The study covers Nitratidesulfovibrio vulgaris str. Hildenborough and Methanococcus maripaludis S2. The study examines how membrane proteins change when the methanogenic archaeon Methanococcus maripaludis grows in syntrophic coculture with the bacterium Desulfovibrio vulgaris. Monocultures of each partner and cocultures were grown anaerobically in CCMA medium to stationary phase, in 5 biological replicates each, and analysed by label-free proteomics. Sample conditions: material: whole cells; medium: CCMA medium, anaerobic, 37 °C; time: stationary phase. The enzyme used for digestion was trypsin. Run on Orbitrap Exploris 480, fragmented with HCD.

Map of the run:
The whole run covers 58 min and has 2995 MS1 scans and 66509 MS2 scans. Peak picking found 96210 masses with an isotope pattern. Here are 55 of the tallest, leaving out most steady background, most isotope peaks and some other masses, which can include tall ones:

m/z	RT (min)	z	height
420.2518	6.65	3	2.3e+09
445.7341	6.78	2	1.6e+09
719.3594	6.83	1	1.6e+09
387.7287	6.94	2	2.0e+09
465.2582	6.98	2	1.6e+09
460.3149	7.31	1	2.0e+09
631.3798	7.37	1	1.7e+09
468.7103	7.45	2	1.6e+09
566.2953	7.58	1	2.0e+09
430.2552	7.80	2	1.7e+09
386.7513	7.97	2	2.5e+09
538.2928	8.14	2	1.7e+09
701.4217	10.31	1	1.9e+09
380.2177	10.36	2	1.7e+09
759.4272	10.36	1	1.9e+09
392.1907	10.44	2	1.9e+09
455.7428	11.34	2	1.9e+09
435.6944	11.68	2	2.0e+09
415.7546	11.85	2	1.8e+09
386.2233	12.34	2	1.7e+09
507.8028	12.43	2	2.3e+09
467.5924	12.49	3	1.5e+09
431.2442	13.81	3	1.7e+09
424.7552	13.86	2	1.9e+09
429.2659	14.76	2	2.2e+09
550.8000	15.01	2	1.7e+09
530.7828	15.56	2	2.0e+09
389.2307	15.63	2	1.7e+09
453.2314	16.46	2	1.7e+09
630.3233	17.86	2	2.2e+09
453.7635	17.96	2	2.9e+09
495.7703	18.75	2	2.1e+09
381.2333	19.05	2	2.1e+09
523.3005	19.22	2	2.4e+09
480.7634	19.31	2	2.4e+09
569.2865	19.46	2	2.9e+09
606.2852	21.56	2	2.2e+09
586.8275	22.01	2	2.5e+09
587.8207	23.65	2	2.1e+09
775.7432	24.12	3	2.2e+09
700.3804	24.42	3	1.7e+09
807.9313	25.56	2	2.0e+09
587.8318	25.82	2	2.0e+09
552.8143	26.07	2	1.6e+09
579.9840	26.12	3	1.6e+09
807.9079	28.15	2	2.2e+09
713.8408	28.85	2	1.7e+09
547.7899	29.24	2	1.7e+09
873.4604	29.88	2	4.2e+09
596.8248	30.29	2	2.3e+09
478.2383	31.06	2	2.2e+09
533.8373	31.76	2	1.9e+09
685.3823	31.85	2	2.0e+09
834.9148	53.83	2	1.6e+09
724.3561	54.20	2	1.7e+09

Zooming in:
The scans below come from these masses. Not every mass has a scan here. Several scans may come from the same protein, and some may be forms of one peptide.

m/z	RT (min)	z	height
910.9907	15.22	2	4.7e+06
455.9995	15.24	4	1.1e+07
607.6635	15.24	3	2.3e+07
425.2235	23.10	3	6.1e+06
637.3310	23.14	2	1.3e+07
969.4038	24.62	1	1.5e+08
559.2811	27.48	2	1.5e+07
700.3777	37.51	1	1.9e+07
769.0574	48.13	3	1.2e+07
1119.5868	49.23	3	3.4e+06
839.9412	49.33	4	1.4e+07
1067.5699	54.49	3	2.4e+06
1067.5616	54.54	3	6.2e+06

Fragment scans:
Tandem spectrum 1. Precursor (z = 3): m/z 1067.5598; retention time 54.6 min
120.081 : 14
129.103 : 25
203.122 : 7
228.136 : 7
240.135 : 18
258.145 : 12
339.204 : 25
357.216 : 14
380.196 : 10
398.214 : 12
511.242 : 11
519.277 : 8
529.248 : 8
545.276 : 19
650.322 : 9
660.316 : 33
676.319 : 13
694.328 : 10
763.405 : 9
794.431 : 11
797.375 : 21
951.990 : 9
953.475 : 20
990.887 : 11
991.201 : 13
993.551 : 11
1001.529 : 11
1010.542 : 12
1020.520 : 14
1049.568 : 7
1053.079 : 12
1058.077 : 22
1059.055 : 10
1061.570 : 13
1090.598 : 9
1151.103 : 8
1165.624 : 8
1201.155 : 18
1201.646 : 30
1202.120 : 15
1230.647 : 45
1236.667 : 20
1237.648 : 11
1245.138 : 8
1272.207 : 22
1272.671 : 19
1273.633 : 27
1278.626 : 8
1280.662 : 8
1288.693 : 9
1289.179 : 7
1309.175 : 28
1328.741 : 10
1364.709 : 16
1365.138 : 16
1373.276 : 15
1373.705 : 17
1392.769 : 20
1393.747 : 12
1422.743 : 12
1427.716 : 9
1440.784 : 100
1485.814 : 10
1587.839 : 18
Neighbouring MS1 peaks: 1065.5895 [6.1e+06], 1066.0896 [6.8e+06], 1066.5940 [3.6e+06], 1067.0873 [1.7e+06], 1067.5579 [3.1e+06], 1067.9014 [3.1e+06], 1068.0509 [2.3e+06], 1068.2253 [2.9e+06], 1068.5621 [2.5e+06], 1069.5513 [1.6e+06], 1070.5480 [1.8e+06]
Fragment matches: y_6 (660.316), y_7 (797.375), y_9 (953.475), y_11 (1165.624), y_12 (1280.662), y_13 (1427.716), y_18 2+ (951.990), y_19 2+ (1001.529), y_20 2+ (1058.077), y_22 2+ (1151.103), y_23 2+ (1201.646), y_24 2+ (1245.138), y_25 2+ (1273.633), y_26 2+ (1309.175), y_28 2+ (1422.743), b_3 (258.145), b_4 (357.216), y_20-NH3 2+ (1049.568), y_27-NH3 2+ (1364.709), b_3-H2O (240.135), b_4-H2O (339.204), precursor-H2O 3+ (1061.570), imm(F) (120.081)
Putative peptide: GLSVVQAGSTGEIVFASGLFDVLGVHPMAEGR - high
From: Anaerobic glycerol-3-phosphate dehydrogenase, B subunit, putative (DVU_1939, Q72AQ3, Nitratidesulfovibrio vulgaris)

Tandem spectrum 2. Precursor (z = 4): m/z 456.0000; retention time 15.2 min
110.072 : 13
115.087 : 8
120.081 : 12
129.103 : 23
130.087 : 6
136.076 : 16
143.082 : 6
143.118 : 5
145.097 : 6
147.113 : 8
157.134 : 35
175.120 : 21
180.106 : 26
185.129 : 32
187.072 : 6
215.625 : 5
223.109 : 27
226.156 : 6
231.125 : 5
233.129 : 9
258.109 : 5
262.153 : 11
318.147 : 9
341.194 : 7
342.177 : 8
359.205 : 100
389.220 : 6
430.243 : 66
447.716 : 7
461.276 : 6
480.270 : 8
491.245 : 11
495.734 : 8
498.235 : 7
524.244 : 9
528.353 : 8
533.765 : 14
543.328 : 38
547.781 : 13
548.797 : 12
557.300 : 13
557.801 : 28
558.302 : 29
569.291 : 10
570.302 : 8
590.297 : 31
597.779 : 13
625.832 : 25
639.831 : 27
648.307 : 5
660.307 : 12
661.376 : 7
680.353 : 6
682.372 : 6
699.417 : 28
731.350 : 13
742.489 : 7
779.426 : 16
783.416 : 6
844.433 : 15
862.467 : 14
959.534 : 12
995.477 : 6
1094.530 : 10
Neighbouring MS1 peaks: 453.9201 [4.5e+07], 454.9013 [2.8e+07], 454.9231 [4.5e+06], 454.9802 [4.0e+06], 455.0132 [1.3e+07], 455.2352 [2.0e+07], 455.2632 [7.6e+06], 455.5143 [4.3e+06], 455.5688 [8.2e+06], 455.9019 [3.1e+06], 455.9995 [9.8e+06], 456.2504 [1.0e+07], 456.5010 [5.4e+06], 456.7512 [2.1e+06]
Fragment matches: y_1 (175.120), y_2 (262.153), y_3 (359.205), y_3 2+ (180.106), y_4 (430.243), y_4 2+ (215.625), y_5 (543.328), y_7 (699.417), y_9 (959.534), y_9 2+ (480.270), y_10 2+ (548.797), y_12 2+ (661.376), y_14 2+ (783.416), b_2 (185.129), b_11 2+ (590.297), b_12 2+ (639.831), y_3-H2O (341.194), y_3-NH3 (342.177), b_8-H2O (844.433), a_2 (157.134), internal-AA-CO (115.087), internal-AA (143.082), internal-AD (187.072), internal-PK (226.156), internal-AAD (258.109), internal-PYG (318.147), internal-PKHPYG (680.353), imm(H) (110.072), imm(Y) (136.076)
Putative peptide: LAADEPKHPYGVIAPSR - very high
From: Anaerobic glycerol-3-phosphate dehydrogenase, B subunit, putative (DVU_1939, Q72AQ3, Nitratidesulfovibrio vulgaris)

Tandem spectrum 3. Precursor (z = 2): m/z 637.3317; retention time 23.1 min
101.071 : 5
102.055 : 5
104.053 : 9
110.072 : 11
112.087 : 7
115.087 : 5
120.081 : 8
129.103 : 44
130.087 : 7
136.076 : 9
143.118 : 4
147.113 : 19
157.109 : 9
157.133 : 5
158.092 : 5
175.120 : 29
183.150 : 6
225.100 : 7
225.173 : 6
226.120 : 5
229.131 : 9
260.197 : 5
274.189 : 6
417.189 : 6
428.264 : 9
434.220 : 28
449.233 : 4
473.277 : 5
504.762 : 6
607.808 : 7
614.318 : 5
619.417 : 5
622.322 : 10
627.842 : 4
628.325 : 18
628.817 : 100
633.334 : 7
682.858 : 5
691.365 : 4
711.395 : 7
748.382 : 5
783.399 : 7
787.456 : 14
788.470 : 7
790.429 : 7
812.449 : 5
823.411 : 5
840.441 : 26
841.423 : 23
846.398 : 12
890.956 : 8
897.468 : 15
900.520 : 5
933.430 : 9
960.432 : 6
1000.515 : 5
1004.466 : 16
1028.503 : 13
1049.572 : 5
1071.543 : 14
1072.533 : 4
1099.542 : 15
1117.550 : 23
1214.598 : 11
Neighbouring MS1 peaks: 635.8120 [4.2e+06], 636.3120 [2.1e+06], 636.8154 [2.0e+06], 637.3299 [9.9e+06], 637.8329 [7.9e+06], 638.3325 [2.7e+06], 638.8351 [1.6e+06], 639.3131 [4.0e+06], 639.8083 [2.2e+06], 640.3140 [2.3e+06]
Fragment matches: y_1 (175.120), y_4 (434.220), y_7 (846.398), y_8 (933.430), y_9 (1004.466), y_10 (1117.550), b_4 (428.264), b_6 (711.395), b_7 (840.441), b_8 (897.468), b_8 2+ (449.233), b_9 (1028.503), b_10 (1099.542), y_1-H2O (157.109), y_1-NH3 (158.092), y_2-NH3 (229.131), y_4-NH3 (417.189), b_7-NH3 (823.411), a_7 (812.449), a_10 (1071.543), precursor-H2O 2+ (628.325), precursor-NH3 2+ (628.817), imm(E) (102.055), imm(M) (104.053), imm(R-NH3) (112.087)
Putative peptide: RLASPWEGMAR - very high
From: Anaerobic glycerol-3-phosphate dehydrogenase, B subunit, putative (DVU_1939, Q72AQ3, Nitratidesulfovibrio vulgaris)

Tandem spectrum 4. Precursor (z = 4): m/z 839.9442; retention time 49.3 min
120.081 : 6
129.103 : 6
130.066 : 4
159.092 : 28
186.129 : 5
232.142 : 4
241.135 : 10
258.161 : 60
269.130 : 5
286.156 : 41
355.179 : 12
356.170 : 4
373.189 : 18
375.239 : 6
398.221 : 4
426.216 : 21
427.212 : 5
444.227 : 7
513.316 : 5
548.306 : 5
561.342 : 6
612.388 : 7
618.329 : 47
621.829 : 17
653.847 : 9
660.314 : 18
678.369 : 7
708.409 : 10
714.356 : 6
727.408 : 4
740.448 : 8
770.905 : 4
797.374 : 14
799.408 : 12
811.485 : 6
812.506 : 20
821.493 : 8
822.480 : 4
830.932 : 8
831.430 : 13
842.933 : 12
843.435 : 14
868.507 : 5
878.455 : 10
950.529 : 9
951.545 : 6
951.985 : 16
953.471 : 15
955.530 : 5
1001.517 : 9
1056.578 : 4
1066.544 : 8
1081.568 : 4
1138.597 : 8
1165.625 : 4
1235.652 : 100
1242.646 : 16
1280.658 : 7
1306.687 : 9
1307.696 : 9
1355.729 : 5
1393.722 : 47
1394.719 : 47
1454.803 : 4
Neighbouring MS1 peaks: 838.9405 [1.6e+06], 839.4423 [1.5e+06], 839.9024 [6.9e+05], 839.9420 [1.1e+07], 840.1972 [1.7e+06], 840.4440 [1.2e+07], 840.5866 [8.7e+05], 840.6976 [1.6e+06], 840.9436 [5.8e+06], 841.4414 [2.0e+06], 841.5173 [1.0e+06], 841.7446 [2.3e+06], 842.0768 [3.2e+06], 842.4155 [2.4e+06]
Against scan 1, this peptide measures about 156.09 Da heavier. Shared peaks include scan 1's y_6, y_7, y_9, y_11, y_12, y_18 2+ and y_19 2+. Shifted by that mass: that scan's b_4 to 513.316 (b_5 here).
Fragment matches: y_2 (232.142), y_6 (660.314), y_7 (797.374), y_9 (953.471), y_10 (1066.544), y_11 (1165.625), y_12 (1280.658), y_13 2+ (714.356), y_14 2+ (770.905), y_15 2+ (799.408), y_16 2+ (842.933), y_17 2+ (878.455), y_18 2+ (951.985), y_19 2+ (1001.517), b_5 (513.316), b_6 (612.388), b_7 (740.448), b_8 (811.485), b_9 (868.507), b_10 (955.530), b_11 (1056.578), b_13 (1242.646), b_13 2+ (621.829), b_14 (1355.729), b_14 2+ (678.369), b_15 (1454.803), b_12-H2O 2+ (548.306), imm(F) (120.081), y_16 2+ iso1 (843.435)
Putative peptide: RGLSVVQAGSTGEIVFASGLFDVLGVHPMAEGR - very high
From: Anaerobic glycerol-3-phosphate dehydrogenase, B subunit, putative (DVU_1939, Q72AQ3, Nitratidesulfovibrio vulgaris)

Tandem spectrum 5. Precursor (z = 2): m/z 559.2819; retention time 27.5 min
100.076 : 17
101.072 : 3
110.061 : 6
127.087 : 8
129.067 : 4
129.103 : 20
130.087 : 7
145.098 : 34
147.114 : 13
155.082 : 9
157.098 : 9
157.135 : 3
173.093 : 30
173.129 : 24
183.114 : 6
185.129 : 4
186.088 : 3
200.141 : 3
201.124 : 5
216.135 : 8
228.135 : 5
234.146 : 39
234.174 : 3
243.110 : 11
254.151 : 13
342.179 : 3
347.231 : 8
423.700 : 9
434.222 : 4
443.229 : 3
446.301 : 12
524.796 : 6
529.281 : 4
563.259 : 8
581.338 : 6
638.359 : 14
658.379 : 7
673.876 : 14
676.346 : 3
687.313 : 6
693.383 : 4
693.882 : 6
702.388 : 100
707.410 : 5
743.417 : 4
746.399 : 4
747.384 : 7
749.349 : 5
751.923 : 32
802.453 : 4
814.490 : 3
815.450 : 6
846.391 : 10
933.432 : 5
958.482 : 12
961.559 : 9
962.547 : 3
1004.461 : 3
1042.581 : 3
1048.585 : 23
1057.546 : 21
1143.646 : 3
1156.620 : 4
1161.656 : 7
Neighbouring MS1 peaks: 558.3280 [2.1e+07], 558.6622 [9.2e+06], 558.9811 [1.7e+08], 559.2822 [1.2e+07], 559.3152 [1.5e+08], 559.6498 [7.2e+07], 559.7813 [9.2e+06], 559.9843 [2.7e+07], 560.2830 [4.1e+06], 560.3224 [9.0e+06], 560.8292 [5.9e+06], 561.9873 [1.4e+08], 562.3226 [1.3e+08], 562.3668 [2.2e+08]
Compared with scan 3, this peptide measures about 156.10 Da lighter. Recurring here: scan 3's y_4, y_7, y_8 and y_9.
Fragment matches: y_4 (434.222), y_5 (563.259), y_6 (749.349), y_7 (846.391), y_7 2+ (423.700), y_8 (933.432), y_9 (1004.461), b_2 (185.129), b_3-H2O (254.151), a_2 (157.135)
Putative peptide: LASPWEGMAR - high
From: Anaerobic glycerol-3-phosphate dehydrogenase, B subunit, putative (DVU_1939, Q72AQ3, Nitratidesulfovibrio vulgaris)

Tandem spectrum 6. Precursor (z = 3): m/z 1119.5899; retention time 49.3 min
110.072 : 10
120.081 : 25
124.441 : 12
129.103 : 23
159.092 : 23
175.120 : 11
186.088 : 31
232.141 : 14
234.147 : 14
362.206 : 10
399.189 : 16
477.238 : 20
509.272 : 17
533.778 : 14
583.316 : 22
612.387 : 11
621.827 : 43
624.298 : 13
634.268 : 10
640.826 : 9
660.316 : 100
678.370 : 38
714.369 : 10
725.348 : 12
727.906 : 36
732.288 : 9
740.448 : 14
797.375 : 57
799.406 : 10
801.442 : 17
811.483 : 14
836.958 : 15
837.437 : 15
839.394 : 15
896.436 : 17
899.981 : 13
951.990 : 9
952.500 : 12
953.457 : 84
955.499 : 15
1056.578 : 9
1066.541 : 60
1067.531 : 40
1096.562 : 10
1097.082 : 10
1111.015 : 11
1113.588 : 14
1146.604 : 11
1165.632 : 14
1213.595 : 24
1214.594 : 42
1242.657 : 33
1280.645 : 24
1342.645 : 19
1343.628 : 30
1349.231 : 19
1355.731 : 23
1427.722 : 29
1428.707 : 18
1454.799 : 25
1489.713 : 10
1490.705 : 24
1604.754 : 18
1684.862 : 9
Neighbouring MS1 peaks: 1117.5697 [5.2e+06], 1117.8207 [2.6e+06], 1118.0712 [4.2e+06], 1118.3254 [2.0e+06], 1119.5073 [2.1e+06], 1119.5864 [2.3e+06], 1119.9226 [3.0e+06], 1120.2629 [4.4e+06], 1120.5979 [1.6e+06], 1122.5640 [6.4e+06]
Same neutral mass as scan 4, at another charge and at about the same time. The peaks in common include scan 4's y_7, y_9, y_10, y_11, y_12, y_13 2+, y_15 2+ and y_18 2+.
Fragment matches: y_1 (175.120), y_2 (232.141), y_6 (660.316), y_7 (797.375), y_7 2+ (399.189), y_8 (896.436), y_9 (953.457), y_9 2+ (477.238), y_10 (1066.541), y_10 2+ (533.778), y_11 (1165.632), y_11 2+ (583.316), y_12 (1280.645), y_12 2+ (640.826), y_13 (1427.722), y_13 2+ (714.369), y_15 2+ (799.406), y_16 (1684.862), y_18 2+ (951.990), b_6 (612.387), b_7 (740.448), b_8 (811.483), b_11 (1056.578), b_12 (1113.588), b_13 (1242.657), b_13 2+ (621.827), b_14 (1355.731), b_14 2+ (678.370), b_15 (1454.799), b_15 2+ (727.906), b_16 2+ (801.442), b_17 2+ (836.958), b_22 2+ (1096.562), b_27 2+ (1349.231), b_7-NH3 2+ (362.206), b_19-H2O 2+ (899.981), imm(H) (110.072), imm(F) (120.081), y_18 2+ iso1 (952.500)
Putative peptide: RGLSVVQAGSTGEIVFASGLFDVLGVHPMAEGR - very high
From: Anaerobic glycerol-3-phosphate dehydrogenase, B subunit, putative (DVU_1939, Q72AQ3, Nitratidesulfovibrio vulgaris)
Likely interfering peptide: GQWDFNFEFLNNTDFQSK, 2+, precursor 1119.00. Ions: b_2 (186.088), y_2 (234.147), y_4 (509.272), y_5 (624.298), b_5 (634.268), y_6 (725.348), y_7 (839.394), y_10 (1213.595)

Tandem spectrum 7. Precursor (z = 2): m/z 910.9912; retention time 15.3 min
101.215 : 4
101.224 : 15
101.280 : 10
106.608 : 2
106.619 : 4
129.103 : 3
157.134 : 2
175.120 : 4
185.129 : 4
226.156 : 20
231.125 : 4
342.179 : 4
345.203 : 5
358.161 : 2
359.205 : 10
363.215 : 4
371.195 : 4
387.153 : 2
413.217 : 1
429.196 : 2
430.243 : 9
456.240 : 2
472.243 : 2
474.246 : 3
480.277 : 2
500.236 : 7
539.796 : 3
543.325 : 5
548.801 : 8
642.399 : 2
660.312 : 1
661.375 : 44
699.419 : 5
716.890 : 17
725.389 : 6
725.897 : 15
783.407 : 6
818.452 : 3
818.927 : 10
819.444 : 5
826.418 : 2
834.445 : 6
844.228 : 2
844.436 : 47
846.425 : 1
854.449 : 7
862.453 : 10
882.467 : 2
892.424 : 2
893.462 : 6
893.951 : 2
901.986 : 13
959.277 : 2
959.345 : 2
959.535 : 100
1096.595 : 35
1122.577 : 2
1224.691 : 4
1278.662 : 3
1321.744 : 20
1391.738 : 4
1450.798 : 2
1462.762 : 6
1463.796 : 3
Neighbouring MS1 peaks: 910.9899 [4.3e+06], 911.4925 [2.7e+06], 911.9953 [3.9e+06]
The same neutral mass as scan 2, in a different charge state and at about the same time. Recurring here: that scan's y_4, y_5, y_7, y_9, y_9 2+, y_10 2+, y_12 2+ and y_14 2+.
Fragment matches: y_1 (175.120), y_3 (359.205), y_4 (430.243), y_5 (543.325), y_6 (642.399), y_7 (699.419), y_9 (959.535), y_9 2+ (480.277), y_10 (1096.595), y_10 2+ (548.801), y_11 (1224.691), y_12 (1321.744), y_12 2+ (661.375), y_13 (1450.798), y_13 2+ (725.897), y_14 2+ (783.407), y_15 2+ (818.927), y_16 2+ (854.449), b_2 (185.129), b_4 (371.195), b_5 (500.236), b_7 (725.389), b_8 (862.453), b_10 (1122.577), b_12 (1278.662), b_13 (1391.738), b_14 (1462.762), y_3-NH3 (342.179), y_4-NH3 (413.217), y_10-H2O 2+ (539.796), y_13-H2O 2+ (716.890), b_8-H2O (844.436), a_2 (157.134), a_5 (472.243), a_8 (834.445), precursor-H2O 2+ (901.986), internal-PK (226.156), internal-PKH (363.215), internal-AADE (387.153)
Putative peptide: LAADEPKHPYGVIAPSR - very high
From: Anaerobic glycerol-3-phosphate dehydrogenase, B subunit, putative (DVU_1939, Q72AQ3, Nitratidesulfovibrio vulgaris)

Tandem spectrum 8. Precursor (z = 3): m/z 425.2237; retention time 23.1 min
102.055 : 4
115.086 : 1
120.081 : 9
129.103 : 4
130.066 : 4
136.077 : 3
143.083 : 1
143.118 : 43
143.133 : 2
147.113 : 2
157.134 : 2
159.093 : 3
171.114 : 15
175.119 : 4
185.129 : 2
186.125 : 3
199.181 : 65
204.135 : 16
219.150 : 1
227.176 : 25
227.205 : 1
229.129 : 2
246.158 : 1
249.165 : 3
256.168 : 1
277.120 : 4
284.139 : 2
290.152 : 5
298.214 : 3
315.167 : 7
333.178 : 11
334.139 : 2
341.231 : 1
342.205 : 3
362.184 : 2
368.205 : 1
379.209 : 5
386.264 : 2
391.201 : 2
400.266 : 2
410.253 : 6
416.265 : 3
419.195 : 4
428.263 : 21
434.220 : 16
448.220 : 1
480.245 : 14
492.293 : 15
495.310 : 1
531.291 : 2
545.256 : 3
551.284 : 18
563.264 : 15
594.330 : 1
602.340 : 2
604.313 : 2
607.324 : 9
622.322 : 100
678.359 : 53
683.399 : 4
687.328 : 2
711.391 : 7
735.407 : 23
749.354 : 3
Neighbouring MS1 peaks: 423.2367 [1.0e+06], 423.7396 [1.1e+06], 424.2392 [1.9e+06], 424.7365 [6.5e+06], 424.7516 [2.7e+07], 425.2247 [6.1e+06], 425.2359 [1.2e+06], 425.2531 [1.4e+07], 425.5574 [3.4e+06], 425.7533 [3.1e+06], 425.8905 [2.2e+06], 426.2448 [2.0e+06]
Same neutral mass as scan 3, at another charge and at about the same time. The peaks in common include scan 3's b_4, b_6, y_1 and y_4.
Fragment matches: y_1 (175.119), y_2 (246.158), y_4 (434.220), y_5 (563.264), y_6 (749.354), b_3 (341.231), b_4 (428.263), b_6 (711.391), y_2-NH3 (229.129), y_5-H2O (545.256), b_4-H2O (410.253), a_4 (400.266), a_6 (683.399), imm(E) (102.055), imm(W) (159.093)
Putative peptide: RLASPWEGMAR - high
From: Anaerobic glycerol-3-phosphate dehydrogenase, B subunit, putative (DVU_1939, Q72AQ3, Nitratidesulfovibrio vulgaris)
Likely interfering peptide: AVADLGFR, 2+, precursor 424.74. Ions: b_2 (171.114), y_3 (379.209), y_4 (492.293), y_5 (607.324), y_6 (678.359)

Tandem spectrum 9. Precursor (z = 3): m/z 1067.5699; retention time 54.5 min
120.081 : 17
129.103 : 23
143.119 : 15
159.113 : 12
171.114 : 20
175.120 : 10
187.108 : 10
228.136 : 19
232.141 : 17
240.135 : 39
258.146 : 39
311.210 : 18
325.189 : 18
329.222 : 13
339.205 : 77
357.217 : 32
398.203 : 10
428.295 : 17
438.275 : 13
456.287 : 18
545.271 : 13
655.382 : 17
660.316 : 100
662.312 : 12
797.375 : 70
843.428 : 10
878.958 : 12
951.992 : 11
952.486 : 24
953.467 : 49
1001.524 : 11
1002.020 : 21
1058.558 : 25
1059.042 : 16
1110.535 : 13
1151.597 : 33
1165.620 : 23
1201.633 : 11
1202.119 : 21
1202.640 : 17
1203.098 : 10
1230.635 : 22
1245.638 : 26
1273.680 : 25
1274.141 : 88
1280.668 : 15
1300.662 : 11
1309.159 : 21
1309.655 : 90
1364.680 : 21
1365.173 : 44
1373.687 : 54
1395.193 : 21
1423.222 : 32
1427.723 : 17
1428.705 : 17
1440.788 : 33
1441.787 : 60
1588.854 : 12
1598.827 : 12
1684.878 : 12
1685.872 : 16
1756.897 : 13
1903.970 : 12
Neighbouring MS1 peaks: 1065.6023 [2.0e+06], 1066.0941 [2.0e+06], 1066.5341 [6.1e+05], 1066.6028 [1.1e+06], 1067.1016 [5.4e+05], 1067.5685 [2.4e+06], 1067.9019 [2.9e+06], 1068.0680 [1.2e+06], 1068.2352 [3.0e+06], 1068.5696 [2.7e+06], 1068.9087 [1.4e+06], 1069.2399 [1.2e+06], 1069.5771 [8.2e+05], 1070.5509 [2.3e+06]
The same precursor as scan 1 and at about the same time. The peaks in common include scan 1's y_7, y_9, y_11, y_13, y_18 2+, y_19 2+, y_23 2+ and y_26 2+.
Fragment matches: y_1 (175.120), y_2 (232.141), y_6 (660.316), y_7 (797.375), y_9 (953.467), y_11 (1165.620), y_13 (1427.723), y_16 (1684.878), y_18 2+ (951.992), y_19 2+ (1001.524), y_23 2+ (1201.633), y_26 2+ (1309.159), b_2 (171.114), b_3 (258.146), b_4 (357.217), b_5 (456.287), b_7 (655.382), y_26-NH3 2+ (1300.662), y_27-NH3 2+ (1364.680), b_3-H2O (240.135), b_4-H2O (339.205), b_5-H2O (438.275), b_20-NH3 (1903.970), a_2 (143.119), a_4 (329.222), internal-SV-CO (159.113), internal-SV (187.108), internal-VQ (228.136), imm(F) (120.081), y_19 2+ iso1 (1002.020), y_27-NH3 2+ iso1 (1365.173), y_16 iso1 (1685.872)
Putative peptide: GLSVVQAGSTGEIVFASGLFDVLGVHPMAEGR - high
From: Anaerobic glycerol-3-phosphate dehydrogenase, B subunit, putative (DVU_1939, Q72AQ3, Nitratidesulfovibrio vulgaris)

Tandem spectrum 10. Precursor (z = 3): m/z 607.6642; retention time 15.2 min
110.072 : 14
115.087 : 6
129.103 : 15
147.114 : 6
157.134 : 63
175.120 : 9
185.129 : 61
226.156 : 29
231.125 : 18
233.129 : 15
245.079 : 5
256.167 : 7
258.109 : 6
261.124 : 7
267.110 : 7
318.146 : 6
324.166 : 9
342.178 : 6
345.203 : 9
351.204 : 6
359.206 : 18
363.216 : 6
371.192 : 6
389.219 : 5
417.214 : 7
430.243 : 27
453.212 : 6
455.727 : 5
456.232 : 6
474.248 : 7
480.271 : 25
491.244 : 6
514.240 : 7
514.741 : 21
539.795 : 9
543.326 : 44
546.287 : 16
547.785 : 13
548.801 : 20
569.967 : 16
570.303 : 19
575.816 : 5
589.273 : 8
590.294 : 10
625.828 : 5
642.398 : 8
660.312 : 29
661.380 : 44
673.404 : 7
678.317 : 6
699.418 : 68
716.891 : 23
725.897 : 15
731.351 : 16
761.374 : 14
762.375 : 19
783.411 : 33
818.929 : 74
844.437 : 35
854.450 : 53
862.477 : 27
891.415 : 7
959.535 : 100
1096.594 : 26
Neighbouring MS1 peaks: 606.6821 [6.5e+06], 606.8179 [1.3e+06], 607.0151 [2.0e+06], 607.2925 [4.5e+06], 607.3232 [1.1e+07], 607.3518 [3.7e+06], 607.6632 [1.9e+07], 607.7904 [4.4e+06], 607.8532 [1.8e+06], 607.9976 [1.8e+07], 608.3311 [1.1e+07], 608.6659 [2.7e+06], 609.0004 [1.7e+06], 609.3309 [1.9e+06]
Same neutral mass as scan 2, in a different charge state and at about the same time. Recurring here: scan 2's y_4, y_5, y_7, y_9, y_9 2+, y_10 2+, y_12 2+ and y_14 2+.
Fragment matches: y_1 (175.120), y_3 (359.206), y_4 (430.243), y_5 (543.326), y_6 (642.398), y_7 (699.418), y_8 (862.477), y_9 (959.535), y_9 2+ (480.271), y_10 (1096.594), y_10 2+ (548.801), y_12 2+ (661.380), y_13 2+ (725.897), y_14 2+ (783.411), y_15 2+ (818.929), y_15 3+ (546.287), y_16 2+ (854.450), y_16 3+ (569.967), b_2 (185.129), b_3 (256.167), b_4 (371.192), b_11 2+ (590.294), y_3-NH3 (342.178), y_10-H2O 2+ (539.795), y_13-H2O 2+ (716.891), b_8-H2O (844.437), a_2 (157.134), internal-PK (226.156), internal-PY-CO (233.129), internal-DE (245.079), internal-AAD (258.109), internal-PY (261.124), internal-PYG (318.146), internal-PKH (363.216), internal-PYGV (417.214), imm(H) (110.072), y_16 3+ iso1 (570.303)
Putative peptide: LAADEPKHPYGVIAPSR - very high
From: Anaerobic glycerol-3-phosphate dehydrogenase, B subunit, putative (DVU_1939, Q72AQ3, Nitratidesulfovibrio vulgaris)

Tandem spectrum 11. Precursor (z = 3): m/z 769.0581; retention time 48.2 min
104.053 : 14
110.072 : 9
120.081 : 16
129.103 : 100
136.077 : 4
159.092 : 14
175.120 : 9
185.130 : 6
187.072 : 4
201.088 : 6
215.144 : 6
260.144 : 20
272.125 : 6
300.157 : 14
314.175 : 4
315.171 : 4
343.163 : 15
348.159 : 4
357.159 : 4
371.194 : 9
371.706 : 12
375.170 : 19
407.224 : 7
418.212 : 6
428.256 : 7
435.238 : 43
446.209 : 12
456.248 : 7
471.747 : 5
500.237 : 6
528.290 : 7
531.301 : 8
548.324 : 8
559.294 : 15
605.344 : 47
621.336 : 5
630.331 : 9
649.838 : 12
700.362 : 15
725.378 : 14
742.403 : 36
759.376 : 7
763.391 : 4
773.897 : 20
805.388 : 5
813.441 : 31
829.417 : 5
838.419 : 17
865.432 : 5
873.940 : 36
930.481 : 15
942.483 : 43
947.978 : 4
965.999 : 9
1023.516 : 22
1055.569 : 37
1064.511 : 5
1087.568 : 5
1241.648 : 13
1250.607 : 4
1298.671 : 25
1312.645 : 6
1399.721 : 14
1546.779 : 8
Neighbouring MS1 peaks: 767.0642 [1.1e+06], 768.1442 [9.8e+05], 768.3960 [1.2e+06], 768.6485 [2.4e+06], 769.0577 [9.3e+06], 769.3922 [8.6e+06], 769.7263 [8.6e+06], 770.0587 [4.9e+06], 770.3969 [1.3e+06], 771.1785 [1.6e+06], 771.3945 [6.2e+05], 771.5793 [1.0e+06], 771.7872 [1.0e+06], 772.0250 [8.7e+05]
Fragment matches: y_1 (175.120), y_3 (435.238), y_4 (548.324), y_5 (605.344), y_6 (742.403), y_6 2+ (371.706), y_7 (813.441), y_7 2+ (407.224), y_8 (942.483), y_8 2+ (471.747), y_9 (1055.569), y_9 2+ (528.290), y_10 (1241.648), y_11 (1298.671), y_11 2+ (649.838), y_12 (1399.721), y_12 2+ (700.362), y_13 (1546.779), y_13 2+ (773.897), y_14 2+ (838.419), y_15 2+ (873.940), y_16 2+ (930.481), y_17 2+ (965.999), y_18 2+ (1023.516), y_19 2+ (1087.568), b_2 (260.144), b_3 (375.170), b_4 (446.209), b_5 (559.294), b_6 (630.331), b_7 (759.376), b_10 (1064.511), y_3-NH3 (418.212), y_4-NH3 (531.301), y_6-NH3 (725.378), y_14-H2O 2+ (829.417), y_15-NH3 2+ (865.432), b_3-H2O (357.159), internal-AL (185.130), internal-DA (187.072), internal-AE (201.088), internal-DAL (300.157), internal-LAE (314.175), internal-AEF (348.159), internal-DALA (371.194), imm(M) (104.053), imm(H) (110.072), imm(F) (120.081), imm(Y) (136.077), imm(W) (159.092)
Putative peptide: MKDALAEFTGWLEAHGLPYR - very high
From: Anaerobic glycerol-3-phosphate dehydrogenase, B subunit, putative (DVU_1939, Q72AQ3, Nitratidesulfovibrio vulgaris)

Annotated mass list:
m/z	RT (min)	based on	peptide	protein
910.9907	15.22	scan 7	LAADEPKHPYGVIAPSR	Anaerobic glycerol-3-phosphate dehydrogenase, B subunit, putative (Q72AQ3)
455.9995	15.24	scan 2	LAADEPKHPYGVIAPSR	Anaerobic glycerol-3-phosphate dehydrogenase, B subunit, putative (Q72AQ3)
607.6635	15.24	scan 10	LAADEPKHPYGVIAPSR	Anaerobic glycerol-3-phosphate dehydrogenase, B subunit, putative (Q72AQ3)
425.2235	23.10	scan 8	RLASPWEGMAR	Anaerobic glycerol-3-phosphate dehydrogenase, B subunit, putative (Q72AQ3)
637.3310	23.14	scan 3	RLASPWEGMAR	Anaerobic glycerol-3-phosphate dehydrogenase, B subunit, putative (Q72AQ3)
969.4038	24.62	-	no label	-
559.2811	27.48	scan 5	LASPWEGMAR	Anaerobic glycerol-3-phosphate dehydrogenase, B subunit, putative (Q72AQ3)
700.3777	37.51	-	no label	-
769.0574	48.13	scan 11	MKDALAEFTGWLEAHGLPYR	Anaerobic glycerol-3-phosphate dehydrogenase, B subunit, putative (Q72AQ3)
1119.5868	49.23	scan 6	RGLSVVQAGSTGEIVFASGLFDVLGVHPMAEGR	Anaerobic glycerol-3-phosphate dehydrogenase, B subunit, putative (Q72AQ3)
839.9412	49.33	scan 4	RGLSVVQAGSTGEIVFASGLFDVLGVHPMAEGR	Anaerobic glycerol-3-phosphate dehydrogenase, B subunit, putative (Q72AQ3)
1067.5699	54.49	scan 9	GLSVVQAGSTGEIVFASGLFDVLGVHPMAEGR	Anaerobic glycerol-3-phosphate dehydrogenase, B subunit, putative (Q72AQ3)
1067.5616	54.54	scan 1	GLSVVQAGSTGEIVFASGLFDVLGVHPMAEGR	Anaerobic glycerol-3-phosphate dehydrogenase, B subunit, putative (Q72AQ3)

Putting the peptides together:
- Scans 1, 2, 3, 4, 5, 6, 7, 8, 9, 10 and 11: 6 peptides of Anaerobic glycerol-3-phosphate dehydrogenase, B subunit, putative (DVU_1939, Q72AQ3, Nitratidesulfovibrio vulgaris). These scans cover residues 29-109 of its 427 residues.